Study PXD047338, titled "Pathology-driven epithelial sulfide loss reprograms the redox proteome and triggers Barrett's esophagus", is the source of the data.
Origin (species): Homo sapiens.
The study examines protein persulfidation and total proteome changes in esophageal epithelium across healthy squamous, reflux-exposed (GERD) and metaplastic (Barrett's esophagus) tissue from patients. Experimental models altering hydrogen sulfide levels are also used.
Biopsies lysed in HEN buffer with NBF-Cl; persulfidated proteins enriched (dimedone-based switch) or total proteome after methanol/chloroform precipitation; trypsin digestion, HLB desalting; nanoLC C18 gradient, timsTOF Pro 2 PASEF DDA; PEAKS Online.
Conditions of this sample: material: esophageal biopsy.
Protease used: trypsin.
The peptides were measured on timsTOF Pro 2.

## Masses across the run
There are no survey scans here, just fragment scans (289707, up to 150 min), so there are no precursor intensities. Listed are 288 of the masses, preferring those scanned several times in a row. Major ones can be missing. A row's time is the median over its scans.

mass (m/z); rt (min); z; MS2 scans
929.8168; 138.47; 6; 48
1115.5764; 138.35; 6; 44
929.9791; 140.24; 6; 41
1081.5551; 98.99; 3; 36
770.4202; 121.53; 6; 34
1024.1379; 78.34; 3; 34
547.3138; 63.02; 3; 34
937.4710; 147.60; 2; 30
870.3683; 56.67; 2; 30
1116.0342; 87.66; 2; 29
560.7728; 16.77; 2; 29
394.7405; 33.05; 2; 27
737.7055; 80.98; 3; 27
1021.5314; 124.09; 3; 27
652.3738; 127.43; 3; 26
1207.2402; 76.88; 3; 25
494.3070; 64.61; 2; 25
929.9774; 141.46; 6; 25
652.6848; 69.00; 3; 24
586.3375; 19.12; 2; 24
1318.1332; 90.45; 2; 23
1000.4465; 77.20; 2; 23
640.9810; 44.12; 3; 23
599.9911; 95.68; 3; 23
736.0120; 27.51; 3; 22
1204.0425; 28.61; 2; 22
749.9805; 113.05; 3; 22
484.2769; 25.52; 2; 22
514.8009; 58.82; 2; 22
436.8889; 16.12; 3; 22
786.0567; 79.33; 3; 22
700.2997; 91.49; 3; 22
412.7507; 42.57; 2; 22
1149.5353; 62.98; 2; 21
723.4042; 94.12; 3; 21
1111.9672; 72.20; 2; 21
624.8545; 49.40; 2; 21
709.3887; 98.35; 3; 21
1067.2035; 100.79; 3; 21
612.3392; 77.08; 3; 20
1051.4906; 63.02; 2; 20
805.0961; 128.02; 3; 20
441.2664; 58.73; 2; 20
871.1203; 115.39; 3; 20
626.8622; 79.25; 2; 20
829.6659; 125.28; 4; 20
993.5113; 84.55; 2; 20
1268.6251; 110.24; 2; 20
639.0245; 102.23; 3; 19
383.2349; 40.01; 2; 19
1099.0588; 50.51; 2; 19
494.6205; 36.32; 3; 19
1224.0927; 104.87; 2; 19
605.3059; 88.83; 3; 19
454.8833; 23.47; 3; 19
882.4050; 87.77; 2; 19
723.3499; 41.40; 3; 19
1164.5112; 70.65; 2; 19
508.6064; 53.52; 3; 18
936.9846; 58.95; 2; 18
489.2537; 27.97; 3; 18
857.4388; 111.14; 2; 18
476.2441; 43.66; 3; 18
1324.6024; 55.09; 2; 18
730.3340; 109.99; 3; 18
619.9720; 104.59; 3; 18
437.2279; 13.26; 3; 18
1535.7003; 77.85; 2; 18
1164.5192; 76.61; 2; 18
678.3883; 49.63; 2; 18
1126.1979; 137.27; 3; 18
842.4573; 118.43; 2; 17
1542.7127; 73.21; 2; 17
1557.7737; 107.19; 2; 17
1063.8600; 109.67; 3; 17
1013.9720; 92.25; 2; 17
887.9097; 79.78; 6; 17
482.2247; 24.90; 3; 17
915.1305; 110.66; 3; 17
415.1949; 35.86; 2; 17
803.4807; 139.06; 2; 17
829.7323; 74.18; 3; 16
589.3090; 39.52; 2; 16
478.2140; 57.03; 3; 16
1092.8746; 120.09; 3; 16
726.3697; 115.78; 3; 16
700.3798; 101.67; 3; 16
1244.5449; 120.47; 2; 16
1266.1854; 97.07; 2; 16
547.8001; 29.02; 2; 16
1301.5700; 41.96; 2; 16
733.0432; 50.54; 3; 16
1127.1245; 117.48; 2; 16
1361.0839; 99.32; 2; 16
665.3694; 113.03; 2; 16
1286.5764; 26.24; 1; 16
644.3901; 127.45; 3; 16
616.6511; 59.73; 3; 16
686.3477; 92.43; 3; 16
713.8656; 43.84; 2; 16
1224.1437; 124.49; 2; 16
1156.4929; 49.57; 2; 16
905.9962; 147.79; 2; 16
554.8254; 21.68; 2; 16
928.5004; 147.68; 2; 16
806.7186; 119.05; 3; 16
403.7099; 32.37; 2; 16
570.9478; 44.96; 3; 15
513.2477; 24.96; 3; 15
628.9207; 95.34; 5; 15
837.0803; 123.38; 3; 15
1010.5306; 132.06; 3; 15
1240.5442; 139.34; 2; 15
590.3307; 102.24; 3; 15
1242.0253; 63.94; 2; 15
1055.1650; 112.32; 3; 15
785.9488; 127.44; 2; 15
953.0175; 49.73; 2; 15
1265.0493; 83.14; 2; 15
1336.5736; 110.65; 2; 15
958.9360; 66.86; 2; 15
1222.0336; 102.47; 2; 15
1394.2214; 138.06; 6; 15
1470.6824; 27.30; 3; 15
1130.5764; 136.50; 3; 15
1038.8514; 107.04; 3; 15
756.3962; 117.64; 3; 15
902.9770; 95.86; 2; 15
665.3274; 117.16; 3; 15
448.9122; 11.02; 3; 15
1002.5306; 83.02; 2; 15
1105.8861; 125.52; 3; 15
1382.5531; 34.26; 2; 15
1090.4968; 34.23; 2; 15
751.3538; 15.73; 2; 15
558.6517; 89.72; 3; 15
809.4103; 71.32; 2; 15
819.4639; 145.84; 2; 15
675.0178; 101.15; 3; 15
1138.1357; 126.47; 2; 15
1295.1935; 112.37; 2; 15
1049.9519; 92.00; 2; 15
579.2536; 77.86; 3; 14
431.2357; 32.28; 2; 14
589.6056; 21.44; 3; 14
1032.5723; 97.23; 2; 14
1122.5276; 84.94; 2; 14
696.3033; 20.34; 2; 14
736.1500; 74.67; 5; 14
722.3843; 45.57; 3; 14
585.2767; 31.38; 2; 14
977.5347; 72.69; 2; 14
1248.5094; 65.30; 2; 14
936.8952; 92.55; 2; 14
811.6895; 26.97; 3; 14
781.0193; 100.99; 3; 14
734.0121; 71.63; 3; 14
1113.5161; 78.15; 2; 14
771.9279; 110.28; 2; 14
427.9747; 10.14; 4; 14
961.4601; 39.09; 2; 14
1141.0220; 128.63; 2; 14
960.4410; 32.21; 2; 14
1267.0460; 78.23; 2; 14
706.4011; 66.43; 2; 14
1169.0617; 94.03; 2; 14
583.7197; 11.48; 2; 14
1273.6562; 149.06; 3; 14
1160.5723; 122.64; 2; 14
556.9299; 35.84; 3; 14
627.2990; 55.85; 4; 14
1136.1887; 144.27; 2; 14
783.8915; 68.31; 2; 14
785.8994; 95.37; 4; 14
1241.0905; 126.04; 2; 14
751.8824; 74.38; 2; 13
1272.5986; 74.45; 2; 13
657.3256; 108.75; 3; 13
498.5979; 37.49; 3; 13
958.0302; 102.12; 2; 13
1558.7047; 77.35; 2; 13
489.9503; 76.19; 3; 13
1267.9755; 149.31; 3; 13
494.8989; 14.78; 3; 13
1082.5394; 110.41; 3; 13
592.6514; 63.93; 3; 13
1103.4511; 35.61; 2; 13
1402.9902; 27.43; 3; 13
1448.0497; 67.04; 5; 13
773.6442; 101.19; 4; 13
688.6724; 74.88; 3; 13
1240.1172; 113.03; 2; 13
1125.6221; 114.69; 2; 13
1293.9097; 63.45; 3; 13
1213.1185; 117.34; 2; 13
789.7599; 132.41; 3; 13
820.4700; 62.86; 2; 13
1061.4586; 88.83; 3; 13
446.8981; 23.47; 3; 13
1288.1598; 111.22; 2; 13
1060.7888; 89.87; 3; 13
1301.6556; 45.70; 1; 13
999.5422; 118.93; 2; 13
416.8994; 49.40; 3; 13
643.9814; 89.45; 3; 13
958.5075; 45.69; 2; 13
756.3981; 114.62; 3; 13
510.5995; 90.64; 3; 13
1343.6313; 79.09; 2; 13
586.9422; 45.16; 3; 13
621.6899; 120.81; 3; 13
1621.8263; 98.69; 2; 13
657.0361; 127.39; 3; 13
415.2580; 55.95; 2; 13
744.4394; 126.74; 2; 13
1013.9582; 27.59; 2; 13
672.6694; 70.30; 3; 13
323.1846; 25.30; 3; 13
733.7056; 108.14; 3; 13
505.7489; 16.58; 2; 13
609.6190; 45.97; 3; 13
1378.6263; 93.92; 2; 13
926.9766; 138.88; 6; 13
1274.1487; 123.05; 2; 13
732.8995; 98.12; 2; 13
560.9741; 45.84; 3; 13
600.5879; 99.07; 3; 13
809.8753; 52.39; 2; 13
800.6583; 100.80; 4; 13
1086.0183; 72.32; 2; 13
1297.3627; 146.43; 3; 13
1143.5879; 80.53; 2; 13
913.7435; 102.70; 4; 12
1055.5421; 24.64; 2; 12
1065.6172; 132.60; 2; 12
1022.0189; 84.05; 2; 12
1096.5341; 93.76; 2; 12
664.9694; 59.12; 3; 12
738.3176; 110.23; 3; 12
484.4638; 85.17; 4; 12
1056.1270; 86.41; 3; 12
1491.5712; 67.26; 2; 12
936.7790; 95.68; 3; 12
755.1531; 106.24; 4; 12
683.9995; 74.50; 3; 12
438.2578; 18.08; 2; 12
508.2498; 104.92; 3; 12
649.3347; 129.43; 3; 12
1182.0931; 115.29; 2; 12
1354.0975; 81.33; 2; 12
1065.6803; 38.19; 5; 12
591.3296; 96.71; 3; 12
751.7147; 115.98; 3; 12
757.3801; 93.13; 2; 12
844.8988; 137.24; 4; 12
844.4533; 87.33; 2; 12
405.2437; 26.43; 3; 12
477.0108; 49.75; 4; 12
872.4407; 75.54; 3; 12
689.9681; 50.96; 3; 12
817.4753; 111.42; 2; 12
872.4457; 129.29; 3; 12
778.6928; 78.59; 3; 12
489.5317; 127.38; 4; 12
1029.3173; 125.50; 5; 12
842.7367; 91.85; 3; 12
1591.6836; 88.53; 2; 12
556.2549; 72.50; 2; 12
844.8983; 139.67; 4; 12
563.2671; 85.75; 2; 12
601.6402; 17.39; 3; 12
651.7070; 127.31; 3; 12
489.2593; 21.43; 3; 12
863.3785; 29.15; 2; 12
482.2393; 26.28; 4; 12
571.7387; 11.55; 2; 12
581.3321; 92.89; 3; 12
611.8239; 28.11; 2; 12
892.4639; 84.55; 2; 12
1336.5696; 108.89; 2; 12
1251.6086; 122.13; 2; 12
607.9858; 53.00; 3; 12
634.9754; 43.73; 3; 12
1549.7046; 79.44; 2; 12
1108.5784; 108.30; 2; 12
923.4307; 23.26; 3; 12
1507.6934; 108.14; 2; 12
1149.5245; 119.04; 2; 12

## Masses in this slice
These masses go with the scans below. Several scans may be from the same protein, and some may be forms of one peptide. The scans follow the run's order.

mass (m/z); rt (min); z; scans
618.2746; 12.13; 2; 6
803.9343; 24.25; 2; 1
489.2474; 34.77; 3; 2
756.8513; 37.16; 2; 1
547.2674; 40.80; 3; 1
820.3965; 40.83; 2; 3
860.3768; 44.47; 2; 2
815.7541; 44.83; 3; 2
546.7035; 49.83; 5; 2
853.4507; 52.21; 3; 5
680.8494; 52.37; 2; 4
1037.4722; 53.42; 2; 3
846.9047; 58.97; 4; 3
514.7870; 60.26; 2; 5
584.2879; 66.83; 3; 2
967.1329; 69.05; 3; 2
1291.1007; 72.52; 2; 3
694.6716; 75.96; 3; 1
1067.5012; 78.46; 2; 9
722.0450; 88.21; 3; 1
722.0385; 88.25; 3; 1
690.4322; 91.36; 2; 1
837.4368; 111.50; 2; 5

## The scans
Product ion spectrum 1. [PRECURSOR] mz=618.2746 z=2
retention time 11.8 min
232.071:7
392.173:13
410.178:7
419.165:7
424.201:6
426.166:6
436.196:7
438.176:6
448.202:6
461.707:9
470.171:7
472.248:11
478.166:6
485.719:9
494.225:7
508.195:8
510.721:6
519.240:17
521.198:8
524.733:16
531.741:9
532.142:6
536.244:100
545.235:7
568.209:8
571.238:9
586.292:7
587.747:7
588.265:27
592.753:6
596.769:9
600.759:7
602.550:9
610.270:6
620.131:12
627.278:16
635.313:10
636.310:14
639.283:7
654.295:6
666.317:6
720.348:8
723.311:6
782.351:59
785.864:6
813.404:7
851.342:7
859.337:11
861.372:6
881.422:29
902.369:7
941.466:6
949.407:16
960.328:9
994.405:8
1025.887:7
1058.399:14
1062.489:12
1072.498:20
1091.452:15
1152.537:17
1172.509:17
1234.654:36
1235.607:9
Top candidate: GM(ox)RSAEDNSPR, probability 30%; or something else, probability 70%
Protein: Isoform 2 of Dynein axonemal assembly factor 1 (DNAAF1, Q8NEP3-2), if the peptide is right
Peak assignments: 448.202 [b4], 519.240 [b5], 571.238 [y5-NH3], 588.265 [y5], 859.337 [b8-H2O]

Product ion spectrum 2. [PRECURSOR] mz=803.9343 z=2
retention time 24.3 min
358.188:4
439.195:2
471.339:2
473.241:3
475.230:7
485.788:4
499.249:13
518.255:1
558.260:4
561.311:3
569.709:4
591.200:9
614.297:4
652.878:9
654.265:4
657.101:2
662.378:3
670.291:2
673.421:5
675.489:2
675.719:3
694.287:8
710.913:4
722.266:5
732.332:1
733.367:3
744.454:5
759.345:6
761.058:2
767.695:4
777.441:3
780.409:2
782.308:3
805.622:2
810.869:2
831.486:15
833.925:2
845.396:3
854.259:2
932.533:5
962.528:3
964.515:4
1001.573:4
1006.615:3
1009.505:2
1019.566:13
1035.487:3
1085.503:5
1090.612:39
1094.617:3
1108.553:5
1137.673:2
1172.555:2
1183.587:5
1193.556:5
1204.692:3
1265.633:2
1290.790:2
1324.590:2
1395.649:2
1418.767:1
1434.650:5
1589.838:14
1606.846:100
Top candidate: TSNTIASTSATTPVKK, probability 99%
Protein: Sciellin (SCEL, O95171)
Peak assignments: 499.249 [b5-H2O], 652.878 [y13(2+)], 673.421 [y6], 744.454 [y7], 759.345 [b8-NH3], 831.486 [y8], 845.396 [b9-H2O], 932.533 [y9], 1019.566 [y10], 1035.487 [b11], 1090.612 [y11], 1418.767 [y14], 1606.846 [prec]

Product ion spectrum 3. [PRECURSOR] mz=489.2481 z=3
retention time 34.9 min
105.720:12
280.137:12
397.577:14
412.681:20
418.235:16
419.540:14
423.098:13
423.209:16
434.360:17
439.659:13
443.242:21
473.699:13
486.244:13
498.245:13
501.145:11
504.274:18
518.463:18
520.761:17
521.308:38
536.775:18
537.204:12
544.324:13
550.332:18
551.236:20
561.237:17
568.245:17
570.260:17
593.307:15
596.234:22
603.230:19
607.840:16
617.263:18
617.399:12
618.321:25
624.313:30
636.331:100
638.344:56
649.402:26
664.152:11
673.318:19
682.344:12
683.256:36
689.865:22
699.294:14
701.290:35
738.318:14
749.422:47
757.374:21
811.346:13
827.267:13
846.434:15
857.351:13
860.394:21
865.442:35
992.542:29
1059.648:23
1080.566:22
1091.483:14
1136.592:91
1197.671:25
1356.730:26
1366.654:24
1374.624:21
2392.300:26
Top candidate: SNQGSKDLN(deam)NFIK, probability 98%
Protein: Sciellin (SCEL, O95171)
Peak assignments: 504.274 [y4-NH3], 521.308 [y4], 624.313 [y11-NH3(2+)], 636.331 [y5], 689.865 [y12(2+)], 699.294 [b7-H2O], 749.422 [y6], 846.434 [y7-H2O], 992.542 [y8], 1136.592 [y10]

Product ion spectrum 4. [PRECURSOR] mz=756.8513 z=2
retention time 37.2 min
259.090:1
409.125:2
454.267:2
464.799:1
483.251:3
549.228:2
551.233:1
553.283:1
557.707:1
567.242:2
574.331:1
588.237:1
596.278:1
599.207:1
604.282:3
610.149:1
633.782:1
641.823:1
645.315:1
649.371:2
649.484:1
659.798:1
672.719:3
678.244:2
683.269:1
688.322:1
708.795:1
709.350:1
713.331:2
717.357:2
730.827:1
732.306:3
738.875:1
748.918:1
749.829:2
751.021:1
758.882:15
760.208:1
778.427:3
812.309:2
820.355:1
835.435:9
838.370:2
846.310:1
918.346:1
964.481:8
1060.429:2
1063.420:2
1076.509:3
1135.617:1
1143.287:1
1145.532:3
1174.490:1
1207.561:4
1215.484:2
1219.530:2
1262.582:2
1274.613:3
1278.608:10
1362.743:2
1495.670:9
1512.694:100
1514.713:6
Top candidate: SFANEEGEAQKFR, probability 99%
Protein: Antigen peptide transporter 1 (TAP1, Q03518)
Peak assignments: 549.228 [b5], 596.278 [b11(2+)], 604.282 [y10(2+)], 649.371 [y5], 713.331 [y12(2+)], 778.427 [y6], 835.435 [y7], 846.310 [b8-H2O], 918.346 [b9-NH3], 964.481 [y8], 1063.420 [b10], 1076.509 [y9-NH3], 1174.490 [b11-NH3], 1207.561 [y10], 1278.608 [y11], 1512.694 [prec]

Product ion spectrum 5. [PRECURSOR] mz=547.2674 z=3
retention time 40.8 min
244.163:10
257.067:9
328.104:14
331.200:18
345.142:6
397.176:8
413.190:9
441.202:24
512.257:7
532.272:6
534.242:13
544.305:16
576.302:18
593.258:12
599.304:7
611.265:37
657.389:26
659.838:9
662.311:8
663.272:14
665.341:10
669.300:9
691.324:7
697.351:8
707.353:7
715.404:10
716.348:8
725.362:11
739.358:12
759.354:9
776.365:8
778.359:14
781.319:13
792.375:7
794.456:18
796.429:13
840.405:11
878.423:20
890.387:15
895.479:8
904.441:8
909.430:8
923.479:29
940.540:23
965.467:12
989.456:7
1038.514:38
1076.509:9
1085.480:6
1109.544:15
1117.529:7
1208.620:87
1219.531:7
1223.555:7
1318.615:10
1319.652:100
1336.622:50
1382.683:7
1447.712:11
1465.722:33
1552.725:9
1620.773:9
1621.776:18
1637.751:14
Top candidate: SSEQGLDEHINVSPK, probability 99%
Protein: Sciellin (SCEL, O95171)
Peak assignments: 244.163 [y2], 331.200 [y3], 544.305 [y5], 576.302 [y10(2+)], 657.389 [y6], 659.838 [y12-H2O(2+)], 794.456 [y7], 923.479 [y8], 1038.514 [y9], 1208.620 [y11], 1319.652 [y12-NH3], 1447.712 [y13-H2O], 1465.722 [y13]

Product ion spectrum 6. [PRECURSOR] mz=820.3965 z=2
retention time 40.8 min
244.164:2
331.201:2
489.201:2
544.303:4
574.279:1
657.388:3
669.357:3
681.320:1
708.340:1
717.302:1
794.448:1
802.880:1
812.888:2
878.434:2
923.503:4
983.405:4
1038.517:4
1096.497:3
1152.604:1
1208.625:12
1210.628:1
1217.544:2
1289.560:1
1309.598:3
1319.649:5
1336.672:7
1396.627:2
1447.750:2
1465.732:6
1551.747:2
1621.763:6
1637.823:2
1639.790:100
Same neutral mass as scan 5, in a different charge state and at about the same time. Shared peaks include that scan's y2, y3, y5, y6, y7, y9, y11 and y13.
Top candidate: SSEQGLDEHINVSPK, probability 99%
Protein: Sciellin (SCEL, O95171)
Peak assignments: 244.164 [y2], 331.201 [y3], 489.201 [b5], 544.303 [y5], 657.388 [y6], 717.302 [b7], 794.448 [y7], 923.503 [y8], 983.405 [b9], 1038.517 [y9], 1096.497 [b10], 1208.625 [y11], 1309.598 [b12], 1319.649 [y12-NH3], 1336.672 [y12], 1396.627 [b13], 1465.732 [y13], 1639.790 [prec]

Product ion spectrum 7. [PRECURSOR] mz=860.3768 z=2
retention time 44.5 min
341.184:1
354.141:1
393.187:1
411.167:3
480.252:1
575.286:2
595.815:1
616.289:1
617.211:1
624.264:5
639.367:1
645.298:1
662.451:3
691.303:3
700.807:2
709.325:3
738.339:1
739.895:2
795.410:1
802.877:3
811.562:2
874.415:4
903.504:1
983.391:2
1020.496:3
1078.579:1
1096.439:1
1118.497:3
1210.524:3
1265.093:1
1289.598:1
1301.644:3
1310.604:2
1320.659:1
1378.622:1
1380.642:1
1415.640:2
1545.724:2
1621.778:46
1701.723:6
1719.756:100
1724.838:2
Compared with scan 5, this peptide measures about 79.96 Da heavier. Moved by the same mass, divided by the ion's charge: scan 5's y3 to 411.167, y5 to 624.264, y7 to 874.415, y9 to 1118.497, y10(2+) to 616.289.
Top candidate: SSEQGLDEHINVS(ph)PK, probability 90%
Protein: Sciellin (SCEL, O95171)
Peak assignments: 411.167 [y3], 595.815 [y11-H3PO4(2+)], 616.289 [y10(2+)], 624.264 [y5], 738.339 [b14-H3PO4(2+)], 874.415 [y7], 983.391 [b9], 1020.496 [y9-H3PO4], 1118.497 [y9], 1210.524 [b11], 1378.622 [b13-H3PO4], 1545.724 [y13], 1719.756 [prec]

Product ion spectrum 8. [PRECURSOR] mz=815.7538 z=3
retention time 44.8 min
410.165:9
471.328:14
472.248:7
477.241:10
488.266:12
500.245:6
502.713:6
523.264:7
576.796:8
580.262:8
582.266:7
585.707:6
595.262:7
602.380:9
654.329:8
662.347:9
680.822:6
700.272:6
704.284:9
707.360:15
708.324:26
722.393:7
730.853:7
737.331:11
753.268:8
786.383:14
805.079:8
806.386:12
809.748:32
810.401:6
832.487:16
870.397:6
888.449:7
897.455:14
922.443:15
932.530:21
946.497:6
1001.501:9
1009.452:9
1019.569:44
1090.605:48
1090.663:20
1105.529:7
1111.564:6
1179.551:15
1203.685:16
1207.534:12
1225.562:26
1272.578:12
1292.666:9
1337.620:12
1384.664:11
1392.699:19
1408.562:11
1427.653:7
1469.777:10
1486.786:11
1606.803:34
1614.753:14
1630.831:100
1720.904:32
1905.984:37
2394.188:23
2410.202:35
Compared with scan 2, the neutral mass is about 838.39 Da heavier. The peaks in common include scan 2's y9, y10 and y11.
Top candidate: QPGGSLNANTSNTIASTSATTPVKK, probability 90%
Protein: Sciellin (SCEL, O95171)
Peak assignments: 410.165 [b5-NH3], 471.328 [y4], 708.324 [b8-NH3], 809.748 [prec-H2O(3+)], 922.443 [b10-H2O], 932.530 [y9], 1009.452 [b11-H2O], 1019.569 [y10], 1090.605 [y11], 1203.685 [y12], 1337.620 [b14-H2O], 1614.753 [b17], 1720.904 [y17], 1905.984 [y19]

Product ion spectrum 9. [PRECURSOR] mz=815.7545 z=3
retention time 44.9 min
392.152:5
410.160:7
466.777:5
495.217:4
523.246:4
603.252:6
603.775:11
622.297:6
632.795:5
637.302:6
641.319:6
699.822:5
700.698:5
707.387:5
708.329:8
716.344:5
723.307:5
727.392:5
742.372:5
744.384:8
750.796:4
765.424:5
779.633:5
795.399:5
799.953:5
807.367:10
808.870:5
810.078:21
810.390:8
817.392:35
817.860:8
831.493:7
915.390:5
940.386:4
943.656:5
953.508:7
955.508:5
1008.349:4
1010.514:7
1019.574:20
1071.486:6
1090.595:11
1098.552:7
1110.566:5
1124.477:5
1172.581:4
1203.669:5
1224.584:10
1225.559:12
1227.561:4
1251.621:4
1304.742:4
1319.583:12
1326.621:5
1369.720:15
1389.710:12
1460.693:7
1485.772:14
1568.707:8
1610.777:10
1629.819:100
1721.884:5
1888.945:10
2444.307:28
Against scan 2, the neutral mass is about 838.39 Da heavier. The peaks in common include that scan's y8, y10 and y11.
Top candidate: QPGGSLNANTSNTIASTSATTPVKK, probability 90%
Protein: Sciellin (SCEL, O95171)
Peak assignments: 410.160 [b5-NH3], 466.777 [y9(2+)], 523.246 [b6-NH3], 637.302 [b7-NH3], 708.329 [b8-NH3], 810.078 [prec-NH3(3+)], 831.493 [y8], 953.508 [y19(2+)], 1019.574 [y10], 1090.595 [y11], 1110.566 [y23(2+)], 1124.477 [b12-NH3], 1224.584 [b13-H2O], 1225.559 [b13-NH3], 1304.742 [y13], 1888.945 [y19-NH3]

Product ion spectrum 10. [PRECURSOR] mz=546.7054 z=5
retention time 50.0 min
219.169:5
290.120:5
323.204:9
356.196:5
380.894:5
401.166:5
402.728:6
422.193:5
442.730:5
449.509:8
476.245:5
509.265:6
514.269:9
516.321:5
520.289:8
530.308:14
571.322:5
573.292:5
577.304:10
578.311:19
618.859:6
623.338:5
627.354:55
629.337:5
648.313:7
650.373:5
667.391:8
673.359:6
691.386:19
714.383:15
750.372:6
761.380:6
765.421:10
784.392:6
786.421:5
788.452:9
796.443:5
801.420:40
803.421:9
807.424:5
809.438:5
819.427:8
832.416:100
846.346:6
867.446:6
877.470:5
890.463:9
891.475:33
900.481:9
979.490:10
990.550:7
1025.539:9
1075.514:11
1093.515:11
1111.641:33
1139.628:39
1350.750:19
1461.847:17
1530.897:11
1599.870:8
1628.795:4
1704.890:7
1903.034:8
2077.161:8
Top candidate: RREPGVHPPIPPKPSSPVSSPNQLR, probability 90%
Protein: Sciellin (SCEL, O95171)
Peak assignments: 530.308 [y4], 577.304 [y11-H2O(2+)], 578.311 [b5-H2O], 618.859 [b11(2+)], 627.354 [y5], 667.391 [b12(2+)], 714.383 [y6], 784.392 [y7-NH3], 801.420 [y7], 900.481 [y8], 1111.641 [a10], 1139.628 [b10], 1461.847 [b13]

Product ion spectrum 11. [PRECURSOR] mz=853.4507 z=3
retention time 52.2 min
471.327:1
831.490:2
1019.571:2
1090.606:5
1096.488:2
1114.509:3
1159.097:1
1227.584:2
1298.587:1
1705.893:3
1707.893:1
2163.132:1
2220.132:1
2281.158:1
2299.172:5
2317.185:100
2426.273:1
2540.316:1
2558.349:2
Relative to scan 9, this peptide measures about 113.09 Da heavier. Recurring here: that scan's y8, y10 and y11.
Top candidate: LQPGGSLNANTSNTIASTSATTPVKK, probability 90%
Protein: Sciellin (SCEL, O95171)
Peak assignments: 471.327 [y4], 831.490 [y8], 1019.571 [y10], 1090.606 [y11], 1159.097 [y24(2+)], 2163.132 [y22], 2220.132 [y23], 2299.172 [y24-H2O], 2317.185 [y24]

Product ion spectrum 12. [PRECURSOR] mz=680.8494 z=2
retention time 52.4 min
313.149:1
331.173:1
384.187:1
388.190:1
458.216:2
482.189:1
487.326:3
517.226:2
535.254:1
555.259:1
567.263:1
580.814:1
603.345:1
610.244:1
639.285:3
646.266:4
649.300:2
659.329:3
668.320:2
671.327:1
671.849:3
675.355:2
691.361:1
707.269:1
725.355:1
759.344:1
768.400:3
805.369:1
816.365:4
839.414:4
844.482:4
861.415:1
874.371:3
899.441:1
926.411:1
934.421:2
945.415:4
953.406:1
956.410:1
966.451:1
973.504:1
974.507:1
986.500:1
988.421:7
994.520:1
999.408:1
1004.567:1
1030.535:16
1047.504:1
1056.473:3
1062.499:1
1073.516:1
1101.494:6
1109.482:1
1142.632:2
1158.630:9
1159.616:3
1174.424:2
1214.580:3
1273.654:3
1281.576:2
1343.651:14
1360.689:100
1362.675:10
Top candidate: SDKGEELDNLIK, probability 99%
Protein: Sciellin (SCEL, O95171)
Peak assignments: 313.149 [b3-H2O], 388.190 [b4], 487.326 [y4], 517.226 [b5], 646.266 [b6], 671.849 [prec-H2O(2+)], 759.344 [b7], 844.482 [y7], 874.371 [b8], 973.504 [y8], 974.507 [y8 M+1], 988.421 [b9], 1030.535 [y9], 1101.494 [b10], 1158.630 [y10], 1214.580 [b11], 1273.654 [y11], 1360.689 [prec]

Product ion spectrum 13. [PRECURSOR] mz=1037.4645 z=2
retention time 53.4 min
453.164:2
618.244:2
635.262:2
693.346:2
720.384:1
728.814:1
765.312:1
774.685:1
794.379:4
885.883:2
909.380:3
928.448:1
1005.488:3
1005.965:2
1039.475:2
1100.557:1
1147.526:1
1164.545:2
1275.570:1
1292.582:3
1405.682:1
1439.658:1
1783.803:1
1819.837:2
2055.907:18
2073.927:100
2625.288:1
Top candidate: QETEFFQQNQTGNIM(ox)SR, probability 90%
Protein: Antigen peptide transporter 1 (TAP1, Q03518)
Peak assignments: 618.244 [b5-NH3], 635.262 [b5], 693.346 [y6], 765.312 [b6-NH3], 794.379 [y7], 1147.526 [y10-NH3], 1164.545 [y10], 1275.570 [y11-NH3], 1292.582 [y11], 1439.658 [y12], 2073.927 [prec]

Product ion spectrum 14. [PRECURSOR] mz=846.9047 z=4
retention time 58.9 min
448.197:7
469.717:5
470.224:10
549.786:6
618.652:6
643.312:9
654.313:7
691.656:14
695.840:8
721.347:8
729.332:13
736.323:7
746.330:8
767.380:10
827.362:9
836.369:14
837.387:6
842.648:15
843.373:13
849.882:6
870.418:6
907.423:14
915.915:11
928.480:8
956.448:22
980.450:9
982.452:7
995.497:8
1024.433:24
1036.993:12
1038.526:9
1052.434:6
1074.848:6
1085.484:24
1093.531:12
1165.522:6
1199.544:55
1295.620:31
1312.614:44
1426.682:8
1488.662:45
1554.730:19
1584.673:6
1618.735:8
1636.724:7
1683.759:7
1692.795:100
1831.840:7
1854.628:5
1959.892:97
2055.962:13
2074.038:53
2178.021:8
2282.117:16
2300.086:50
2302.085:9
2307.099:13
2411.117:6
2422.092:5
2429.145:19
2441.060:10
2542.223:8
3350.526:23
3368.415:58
Top candidate: NTNRDQNLENLIEVNSHVSENKN(deam)GSSNTGAK, probability 85%; or something else, probability 15%
Protein: Sciellin (SCEL, O95171)
Peak assignments: 469.717 [b8-H2O(2+)], 470.224 [b8-NH3(2+)], 691.656 [y20(3+)], 721.347 [y8], 729.332 [b6], 767.380 [y22(3+)], 836.369 [y9], 842.648 [prec-NH3(4+)], 843.373 [b7], 907.423 [y18-NH3(2+)], 915.915 [y18(2+)], 956.448 [b8], 980.450 [y19(2+)], 1036.993 [y20(2+)], 1085.484 [b9], 1093.531 [y21(2+)], 1199.544 [b10], 1295.620 [b11-NH3], 1312.614 [b11], 1554.730 [b13], 1692.795 [prec(2+)], 1959.892 [y19], 2055.962 [y20-NH3], 2178.021 [b19], 2282.117 [y22-H2O], 2300.086 [y22], 2307.099 [b20], 2411.117 [y23-H2O], 2429.145 [y23], 2542.223 [y24]

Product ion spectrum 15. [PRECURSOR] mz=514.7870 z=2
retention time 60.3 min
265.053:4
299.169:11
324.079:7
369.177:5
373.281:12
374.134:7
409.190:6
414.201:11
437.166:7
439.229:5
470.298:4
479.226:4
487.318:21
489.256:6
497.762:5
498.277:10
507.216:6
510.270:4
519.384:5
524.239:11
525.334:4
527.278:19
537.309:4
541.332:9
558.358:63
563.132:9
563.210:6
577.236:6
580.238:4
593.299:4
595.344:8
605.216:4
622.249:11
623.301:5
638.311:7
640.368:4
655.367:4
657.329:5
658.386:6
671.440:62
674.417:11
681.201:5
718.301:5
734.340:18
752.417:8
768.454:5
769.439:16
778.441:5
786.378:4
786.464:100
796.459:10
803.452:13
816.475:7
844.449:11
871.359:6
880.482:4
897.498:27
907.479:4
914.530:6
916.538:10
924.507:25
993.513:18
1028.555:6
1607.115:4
Top candidate: NQDLANLIK, probability 99%
Protein: Sciellin (SCEL, O95171)
Peak assignments: 299.169 [internal LAN], 373.281 [y3], 470.298 [y4-NH3], 487.318 [y4], 524.239 [b5-H2O], 541.332 [y5-NH3], 558.358 [y5], 671.440 [y6], 768.454 [y7-H2O], 769.439 [y7-NH3], 786.464 [y7], 897.498 [y8-NH3], 914.530 [y8]

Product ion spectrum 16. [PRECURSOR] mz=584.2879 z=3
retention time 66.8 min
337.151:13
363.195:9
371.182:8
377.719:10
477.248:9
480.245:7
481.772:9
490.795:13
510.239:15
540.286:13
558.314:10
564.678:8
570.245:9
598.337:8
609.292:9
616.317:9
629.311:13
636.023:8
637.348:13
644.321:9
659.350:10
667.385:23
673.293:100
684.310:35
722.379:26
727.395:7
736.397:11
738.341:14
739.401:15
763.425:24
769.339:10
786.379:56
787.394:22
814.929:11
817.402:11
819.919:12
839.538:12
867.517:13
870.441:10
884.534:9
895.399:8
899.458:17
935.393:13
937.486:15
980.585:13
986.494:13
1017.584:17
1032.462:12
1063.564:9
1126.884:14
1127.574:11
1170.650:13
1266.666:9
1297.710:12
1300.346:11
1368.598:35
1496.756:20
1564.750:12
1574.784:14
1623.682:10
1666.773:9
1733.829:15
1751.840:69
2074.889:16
Top candidate: RAKS(ph)LESLIYM(ox)STR, probability 60%; or something else, probability 40%
Protein: Sciellin (SCEL, O95171), if the peptide is right
Peak assignments: 337.151 [y5(2+)], 363.195 [y3], 377.719 [b7-H3PO4(2+)], 490.795 [b9-H3PO4(2+)], 510.239 [y4], 609.292 [y5-CH4SO], 667.385 [b6-H3PO4], 673.293 [y5], 722.379 [y6-CH4SO], 738.341 [b12(2+)], 769.339 [y6-NH3], 786.379 [y6], 899.458 [y7], 980.585 [b9-H3PO4], 986.494 [y8], 1496.756 [y13-H3PO4]

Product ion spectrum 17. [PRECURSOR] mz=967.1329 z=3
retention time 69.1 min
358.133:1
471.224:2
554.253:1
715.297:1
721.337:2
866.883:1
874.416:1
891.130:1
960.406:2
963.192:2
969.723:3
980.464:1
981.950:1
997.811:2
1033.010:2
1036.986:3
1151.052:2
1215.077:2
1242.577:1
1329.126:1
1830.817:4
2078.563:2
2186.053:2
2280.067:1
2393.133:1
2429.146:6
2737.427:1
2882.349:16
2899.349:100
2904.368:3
Top candidate: DQNLENLIEVNSHVSENKN(deam)GSSNTGAK, probability 40%; or DQNLENLIEVN(deam)SHVSENKNGSSNTGAK, probability 5%; or DQNLENLIEVNSHVSEN(deam)KNGSSNTGAK, probability 5%; or something else, probability 50%
The site of the modification is ambiguous.
Protein: Sciellin (SCEL, O95171), if the peptide is right
Peak assignments, taking the likeliest candidate: 358.133 [b3], 471.224 [b4], 721.337 [y8], 980.464 [y19(2+)], 1036.986 [y20(2+)], 1215.077 [y23(2+)], 1830.817 [y18], 2186.053 [y21], 2429.146 [y23], 2899.349 [prec]

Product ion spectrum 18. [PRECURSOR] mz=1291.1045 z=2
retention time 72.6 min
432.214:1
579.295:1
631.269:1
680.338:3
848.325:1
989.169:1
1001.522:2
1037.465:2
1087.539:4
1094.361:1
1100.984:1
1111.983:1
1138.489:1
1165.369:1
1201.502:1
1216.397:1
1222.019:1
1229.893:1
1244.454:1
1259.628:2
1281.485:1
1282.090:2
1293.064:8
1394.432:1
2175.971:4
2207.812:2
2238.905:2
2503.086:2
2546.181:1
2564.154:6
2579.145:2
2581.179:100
Top candidate: IM(ox)QDQSEGNSLQNQALQTFQER, probability 60%; or something else, probability 40%
Protein: Golgin subfamily A member 5 (GOLGA5, Q8TBA6), if the peptide is right
Peak assignments: 432.214 [y3], 579.295 [y4], 680.338 [y5], 1201.502 [b11-H2O], 1282.090 [prec-H2O(2+)], 2175.971 [y19-NH3], 2581.179 [prec]

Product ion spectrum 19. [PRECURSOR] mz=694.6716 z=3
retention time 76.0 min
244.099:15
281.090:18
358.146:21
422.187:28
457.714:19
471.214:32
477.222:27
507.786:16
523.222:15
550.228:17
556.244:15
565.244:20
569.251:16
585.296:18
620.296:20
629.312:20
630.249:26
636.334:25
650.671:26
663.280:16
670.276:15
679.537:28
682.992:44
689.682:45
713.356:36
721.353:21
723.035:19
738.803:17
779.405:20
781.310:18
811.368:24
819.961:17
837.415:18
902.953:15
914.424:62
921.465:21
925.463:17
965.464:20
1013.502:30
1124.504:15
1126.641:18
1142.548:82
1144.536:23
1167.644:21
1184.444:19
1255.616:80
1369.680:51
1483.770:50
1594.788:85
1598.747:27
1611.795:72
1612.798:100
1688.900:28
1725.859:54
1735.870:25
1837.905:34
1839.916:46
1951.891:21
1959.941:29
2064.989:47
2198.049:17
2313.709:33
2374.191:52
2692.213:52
Top candidate: DQNLENLIEVNSHVSENK, probability 90%
Protein: Sciellin (SCEL, O95171)
Peak assignments: 457.714 [y8(2+)], 471.214 [b4], 477.222 [y4], 713.356 [y6], 914.424 [y8], 1013.502 [y9], 1124.504 [y10-H2O], 1142.548 [y10], 1255.616 [y11], 1369.680 [b12], 1594.788 [y14-NH3], 1611.795 [y14], 1612.798 [y14 M+1]

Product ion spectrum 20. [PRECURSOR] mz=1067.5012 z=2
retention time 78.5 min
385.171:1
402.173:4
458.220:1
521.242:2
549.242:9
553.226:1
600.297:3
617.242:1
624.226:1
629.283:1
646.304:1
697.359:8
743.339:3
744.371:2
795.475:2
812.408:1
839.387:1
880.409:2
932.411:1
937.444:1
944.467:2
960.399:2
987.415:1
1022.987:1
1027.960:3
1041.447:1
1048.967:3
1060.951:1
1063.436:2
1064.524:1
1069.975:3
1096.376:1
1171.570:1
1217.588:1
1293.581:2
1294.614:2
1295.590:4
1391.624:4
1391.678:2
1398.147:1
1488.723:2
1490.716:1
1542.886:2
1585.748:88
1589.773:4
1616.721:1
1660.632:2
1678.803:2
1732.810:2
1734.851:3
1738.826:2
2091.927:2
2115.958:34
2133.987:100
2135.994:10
Top candidate: QSWFPPPPPGYNASSSTGTR, probability 90%
Protein: Sciellin (SCEL, O95171)
Peak assignments: 402.173 [b3], 549.242 [b4], 629.283 [b5-NH3], 646.304 [b5], 743.339 [b6], 880.409 [y9], 937.444 [b8], 1294.614 [y13], 1391.678 [y14], 1488.723 [y15], 1585.748 [y16], 1732.810 [y17], 2133.987 [prec]

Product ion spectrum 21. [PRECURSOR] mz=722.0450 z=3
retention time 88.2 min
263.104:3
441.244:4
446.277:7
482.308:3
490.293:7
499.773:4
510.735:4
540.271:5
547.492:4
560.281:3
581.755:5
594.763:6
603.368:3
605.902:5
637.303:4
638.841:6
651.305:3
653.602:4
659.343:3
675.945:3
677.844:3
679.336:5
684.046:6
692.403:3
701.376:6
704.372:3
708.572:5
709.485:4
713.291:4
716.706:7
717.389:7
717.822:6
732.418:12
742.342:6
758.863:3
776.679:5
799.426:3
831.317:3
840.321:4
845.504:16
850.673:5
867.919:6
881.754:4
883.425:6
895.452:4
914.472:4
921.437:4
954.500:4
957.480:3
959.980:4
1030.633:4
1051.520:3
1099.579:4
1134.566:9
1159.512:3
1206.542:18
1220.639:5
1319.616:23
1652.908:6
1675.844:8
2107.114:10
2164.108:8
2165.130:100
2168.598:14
Top candidate: KSM(ox)KGAGTNEDALIEILTTR, probability 90%
Protein: Annexin A3 (ANXA3, P12429)
Peak assignments: 490.293 [y4], 510.735 [b10(2+)], 594.763 [b12-H2O(2+)], 603.368 [y5], 651.305 [b13-H2O(2+)], 732.418 [y6], 845.504 [y7], 1206.542 [b12], 1319.616 [b13], 2164.108 [prec]

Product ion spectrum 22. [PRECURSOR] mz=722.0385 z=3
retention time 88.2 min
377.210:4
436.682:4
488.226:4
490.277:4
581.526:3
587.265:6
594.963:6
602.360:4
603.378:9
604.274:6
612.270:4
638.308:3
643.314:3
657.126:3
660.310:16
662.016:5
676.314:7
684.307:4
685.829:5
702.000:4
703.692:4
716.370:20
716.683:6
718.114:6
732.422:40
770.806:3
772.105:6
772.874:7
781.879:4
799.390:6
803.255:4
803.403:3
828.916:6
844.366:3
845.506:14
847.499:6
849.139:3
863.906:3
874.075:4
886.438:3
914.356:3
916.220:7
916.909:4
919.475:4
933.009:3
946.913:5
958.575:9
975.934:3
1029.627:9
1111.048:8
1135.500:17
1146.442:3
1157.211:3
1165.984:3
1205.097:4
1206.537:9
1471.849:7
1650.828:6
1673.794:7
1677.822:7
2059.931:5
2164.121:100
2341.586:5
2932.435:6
The same precursor as scan 21 and at about the same time. Recurring here: that scan's b12, y5, y6 and y7.
Top candidate: KSM(ox)KGAGTNEDALIEILTTR, probability 90%
Protein: Annexin A3 (ANXA3, P12429)
Peak assignments: 377.210 [y3], 603.378 [y5], 660.310 [b13(2+)], 716.370 [prec-NH3(3+)], 732.422 [y6], 828.916 [b16-H2O(2+)], 845.506 [y7], 1029.627 [y9], 1135.500 [b11], 1206.537 [b12], 2164.121 [prec]

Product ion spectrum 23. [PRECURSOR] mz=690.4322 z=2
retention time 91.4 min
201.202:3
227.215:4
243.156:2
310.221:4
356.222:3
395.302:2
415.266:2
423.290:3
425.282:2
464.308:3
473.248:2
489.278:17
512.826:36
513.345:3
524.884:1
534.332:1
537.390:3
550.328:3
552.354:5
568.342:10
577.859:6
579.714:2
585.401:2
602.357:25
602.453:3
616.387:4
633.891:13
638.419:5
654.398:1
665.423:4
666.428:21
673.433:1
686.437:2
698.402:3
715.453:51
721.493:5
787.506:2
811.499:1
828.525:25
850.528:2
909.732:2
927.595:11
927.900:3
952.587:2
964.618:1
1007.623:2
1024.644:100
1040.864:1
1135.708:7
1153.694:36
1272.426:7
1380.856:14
Top candidate: LLEPVLLLGKER, probability 99%
Protein: Small ribosomal subunit protein uS9 (RPS16, P62249)
Peak assignments: 356.222 [b3], 464.308 [y8(2+)], 489.278 [y4], 512.826 [y9(2+)], 534.332 [b5-H2O], 568.342 [y10-H2O(2+)], 602.357 [y5], 633.891 [y11(2+)], 665.423 [b6], 715.453 [y6], 811.499 [y7-NH3], 828.525 [y7], 927.595 [y8], 1007.623 [y9-NH3], 1024.644 [y9], 1153.694 [y10]

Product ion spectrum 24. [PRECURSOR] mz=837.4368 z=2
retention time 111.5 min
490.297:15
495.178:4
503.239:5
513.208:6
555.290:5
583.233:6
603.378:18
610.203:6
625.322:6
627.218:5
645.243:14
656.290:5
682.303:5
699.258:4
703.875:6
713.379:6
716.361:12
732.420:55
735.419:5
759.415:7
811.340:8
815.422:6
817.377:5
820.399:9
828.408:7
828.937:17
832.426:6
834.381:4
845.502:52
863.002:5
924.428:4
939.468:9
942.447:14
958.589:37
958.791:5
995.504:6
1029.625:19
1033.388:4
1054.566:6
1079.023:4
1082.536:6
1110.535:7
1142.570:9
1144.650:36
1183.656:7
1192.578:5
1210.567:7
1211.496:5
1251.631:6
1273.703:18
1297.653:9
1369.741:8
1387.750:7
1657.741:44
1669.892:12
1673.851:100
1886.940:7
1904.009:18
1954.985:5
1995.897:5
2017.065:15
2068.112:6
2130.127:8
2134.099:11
Relative to scan 22, this peptide measures about 490.23 Da lighter. Shared peaks include scan 22's y5, y6, y7 and y9.
Top candidate: GAGTNEDALIEILTTR, probability 99%
Protein: Annexin A3 (ANXA3, P12429)
Peak assignments: 490.297 [y4], 603.378 [y5], 645.243 [b7], 699.258 [b8-NH3], 732.420 [y6], 845.502 [y7], 924.428 [b10-H2O], 942.447 [b10], 958.589 [y8], 1029.625 [y9], 1144.650 [y10], 1273.703 [y11], 1297.653 [b13], 1673.851 [prec]

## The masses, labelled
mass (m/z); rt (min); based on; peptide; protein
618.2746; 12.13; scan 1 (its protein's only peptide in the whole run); GM(ox)RSAEDNSPR (only a guess); DNAAF1, if the peptide is right (rests on one peptide)
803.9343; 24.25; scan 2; TSNTIASTSATTPVKK; SCEL
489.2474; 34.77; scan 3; SNQGSKDLN(deam)NFIK; SCEL
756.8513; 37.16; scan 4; SFANEEGEAQKFR; TAP1
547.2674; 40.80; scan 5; SSEQGLDEHINVSPK; SCEL
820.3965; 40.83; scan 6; SSEQGLDEHINVSPK; SCEL
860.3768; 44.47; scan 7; SSEQGLDEHINVS(ph)PK; SCEL
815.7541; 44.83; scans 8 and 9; QPGGSLNANTSNTIASTSATTPVKK; SCEL
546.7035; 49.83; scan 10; RREPGVHPPIPPKPSSPVSSPNQLR; SCEL
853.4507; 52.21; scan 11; LQPGGSLNANTSNTIASTSATTPVKK; SCEL
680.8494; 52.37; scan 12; SDKGEELDNLIK; SCEL
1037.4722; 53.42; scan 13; QETEFFQQNQTGNIM(ox)SR; TAP1
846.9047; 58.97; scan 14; NTNRDQNLENLIEVNSHVSENKN(deam)GSSNTGAK; SCEL
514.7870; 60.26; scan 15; NQDLANLIK; SCEL
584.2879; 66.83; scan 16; RAKS(ph)LESLIYM(ox)STR (uncertain); SCEL, if the peptide is right
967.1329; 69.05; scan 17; DQNLENLIEVNSHVSENKN(deam)GSSNTGAK (only a guess); SCEL, if the peptide is right
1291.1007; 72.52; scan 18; IM(ox)QDQSEGNSLQNQALQTFQER (uncertain); GOLGA5, if the peptide is right
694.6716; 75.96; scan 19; DQNLENLIEVNSHVSENK; SCEL
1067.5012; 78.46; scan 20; QSWFPPPPPGYNASSSTGTR; SCEL
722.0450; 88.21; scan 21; KSM(ox)KGAGTNEDALIEILTTR; ANXA3
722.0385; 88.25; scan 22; KSM(ox)KGAGTNEDALIEILTTR; ANXA3
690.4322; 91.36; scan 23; LLEPVLLLGKER; RPS16
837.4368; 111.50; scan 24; GAGTNEDALIEILTTR; ANXA3

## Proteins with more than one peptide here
- Scans 2, 3, 5, 6, 7, 8, 9, 10, 11, 12, 14, 15, 19 and 20: 11 peptides of Sciellin (SCEL, O95171). These scans cover residues 133-158, 161-205, 248-259, 403-415, 463-477, 505-513 and 540-570 of its 688 residues. Scans 16 and 17 may belong here too.
- Scans 4 and 13: 2 peptides of Antigen peptide transporter 1 (TAP1, Q03518). These scans cover residues 271-287 and 379-391 of its 748 residues.
- Scans 21, 22 and 24: 2 peptides of Annexin A3 (ANXA3, P12429). These scans cover residues 101-120 of its 323 residues.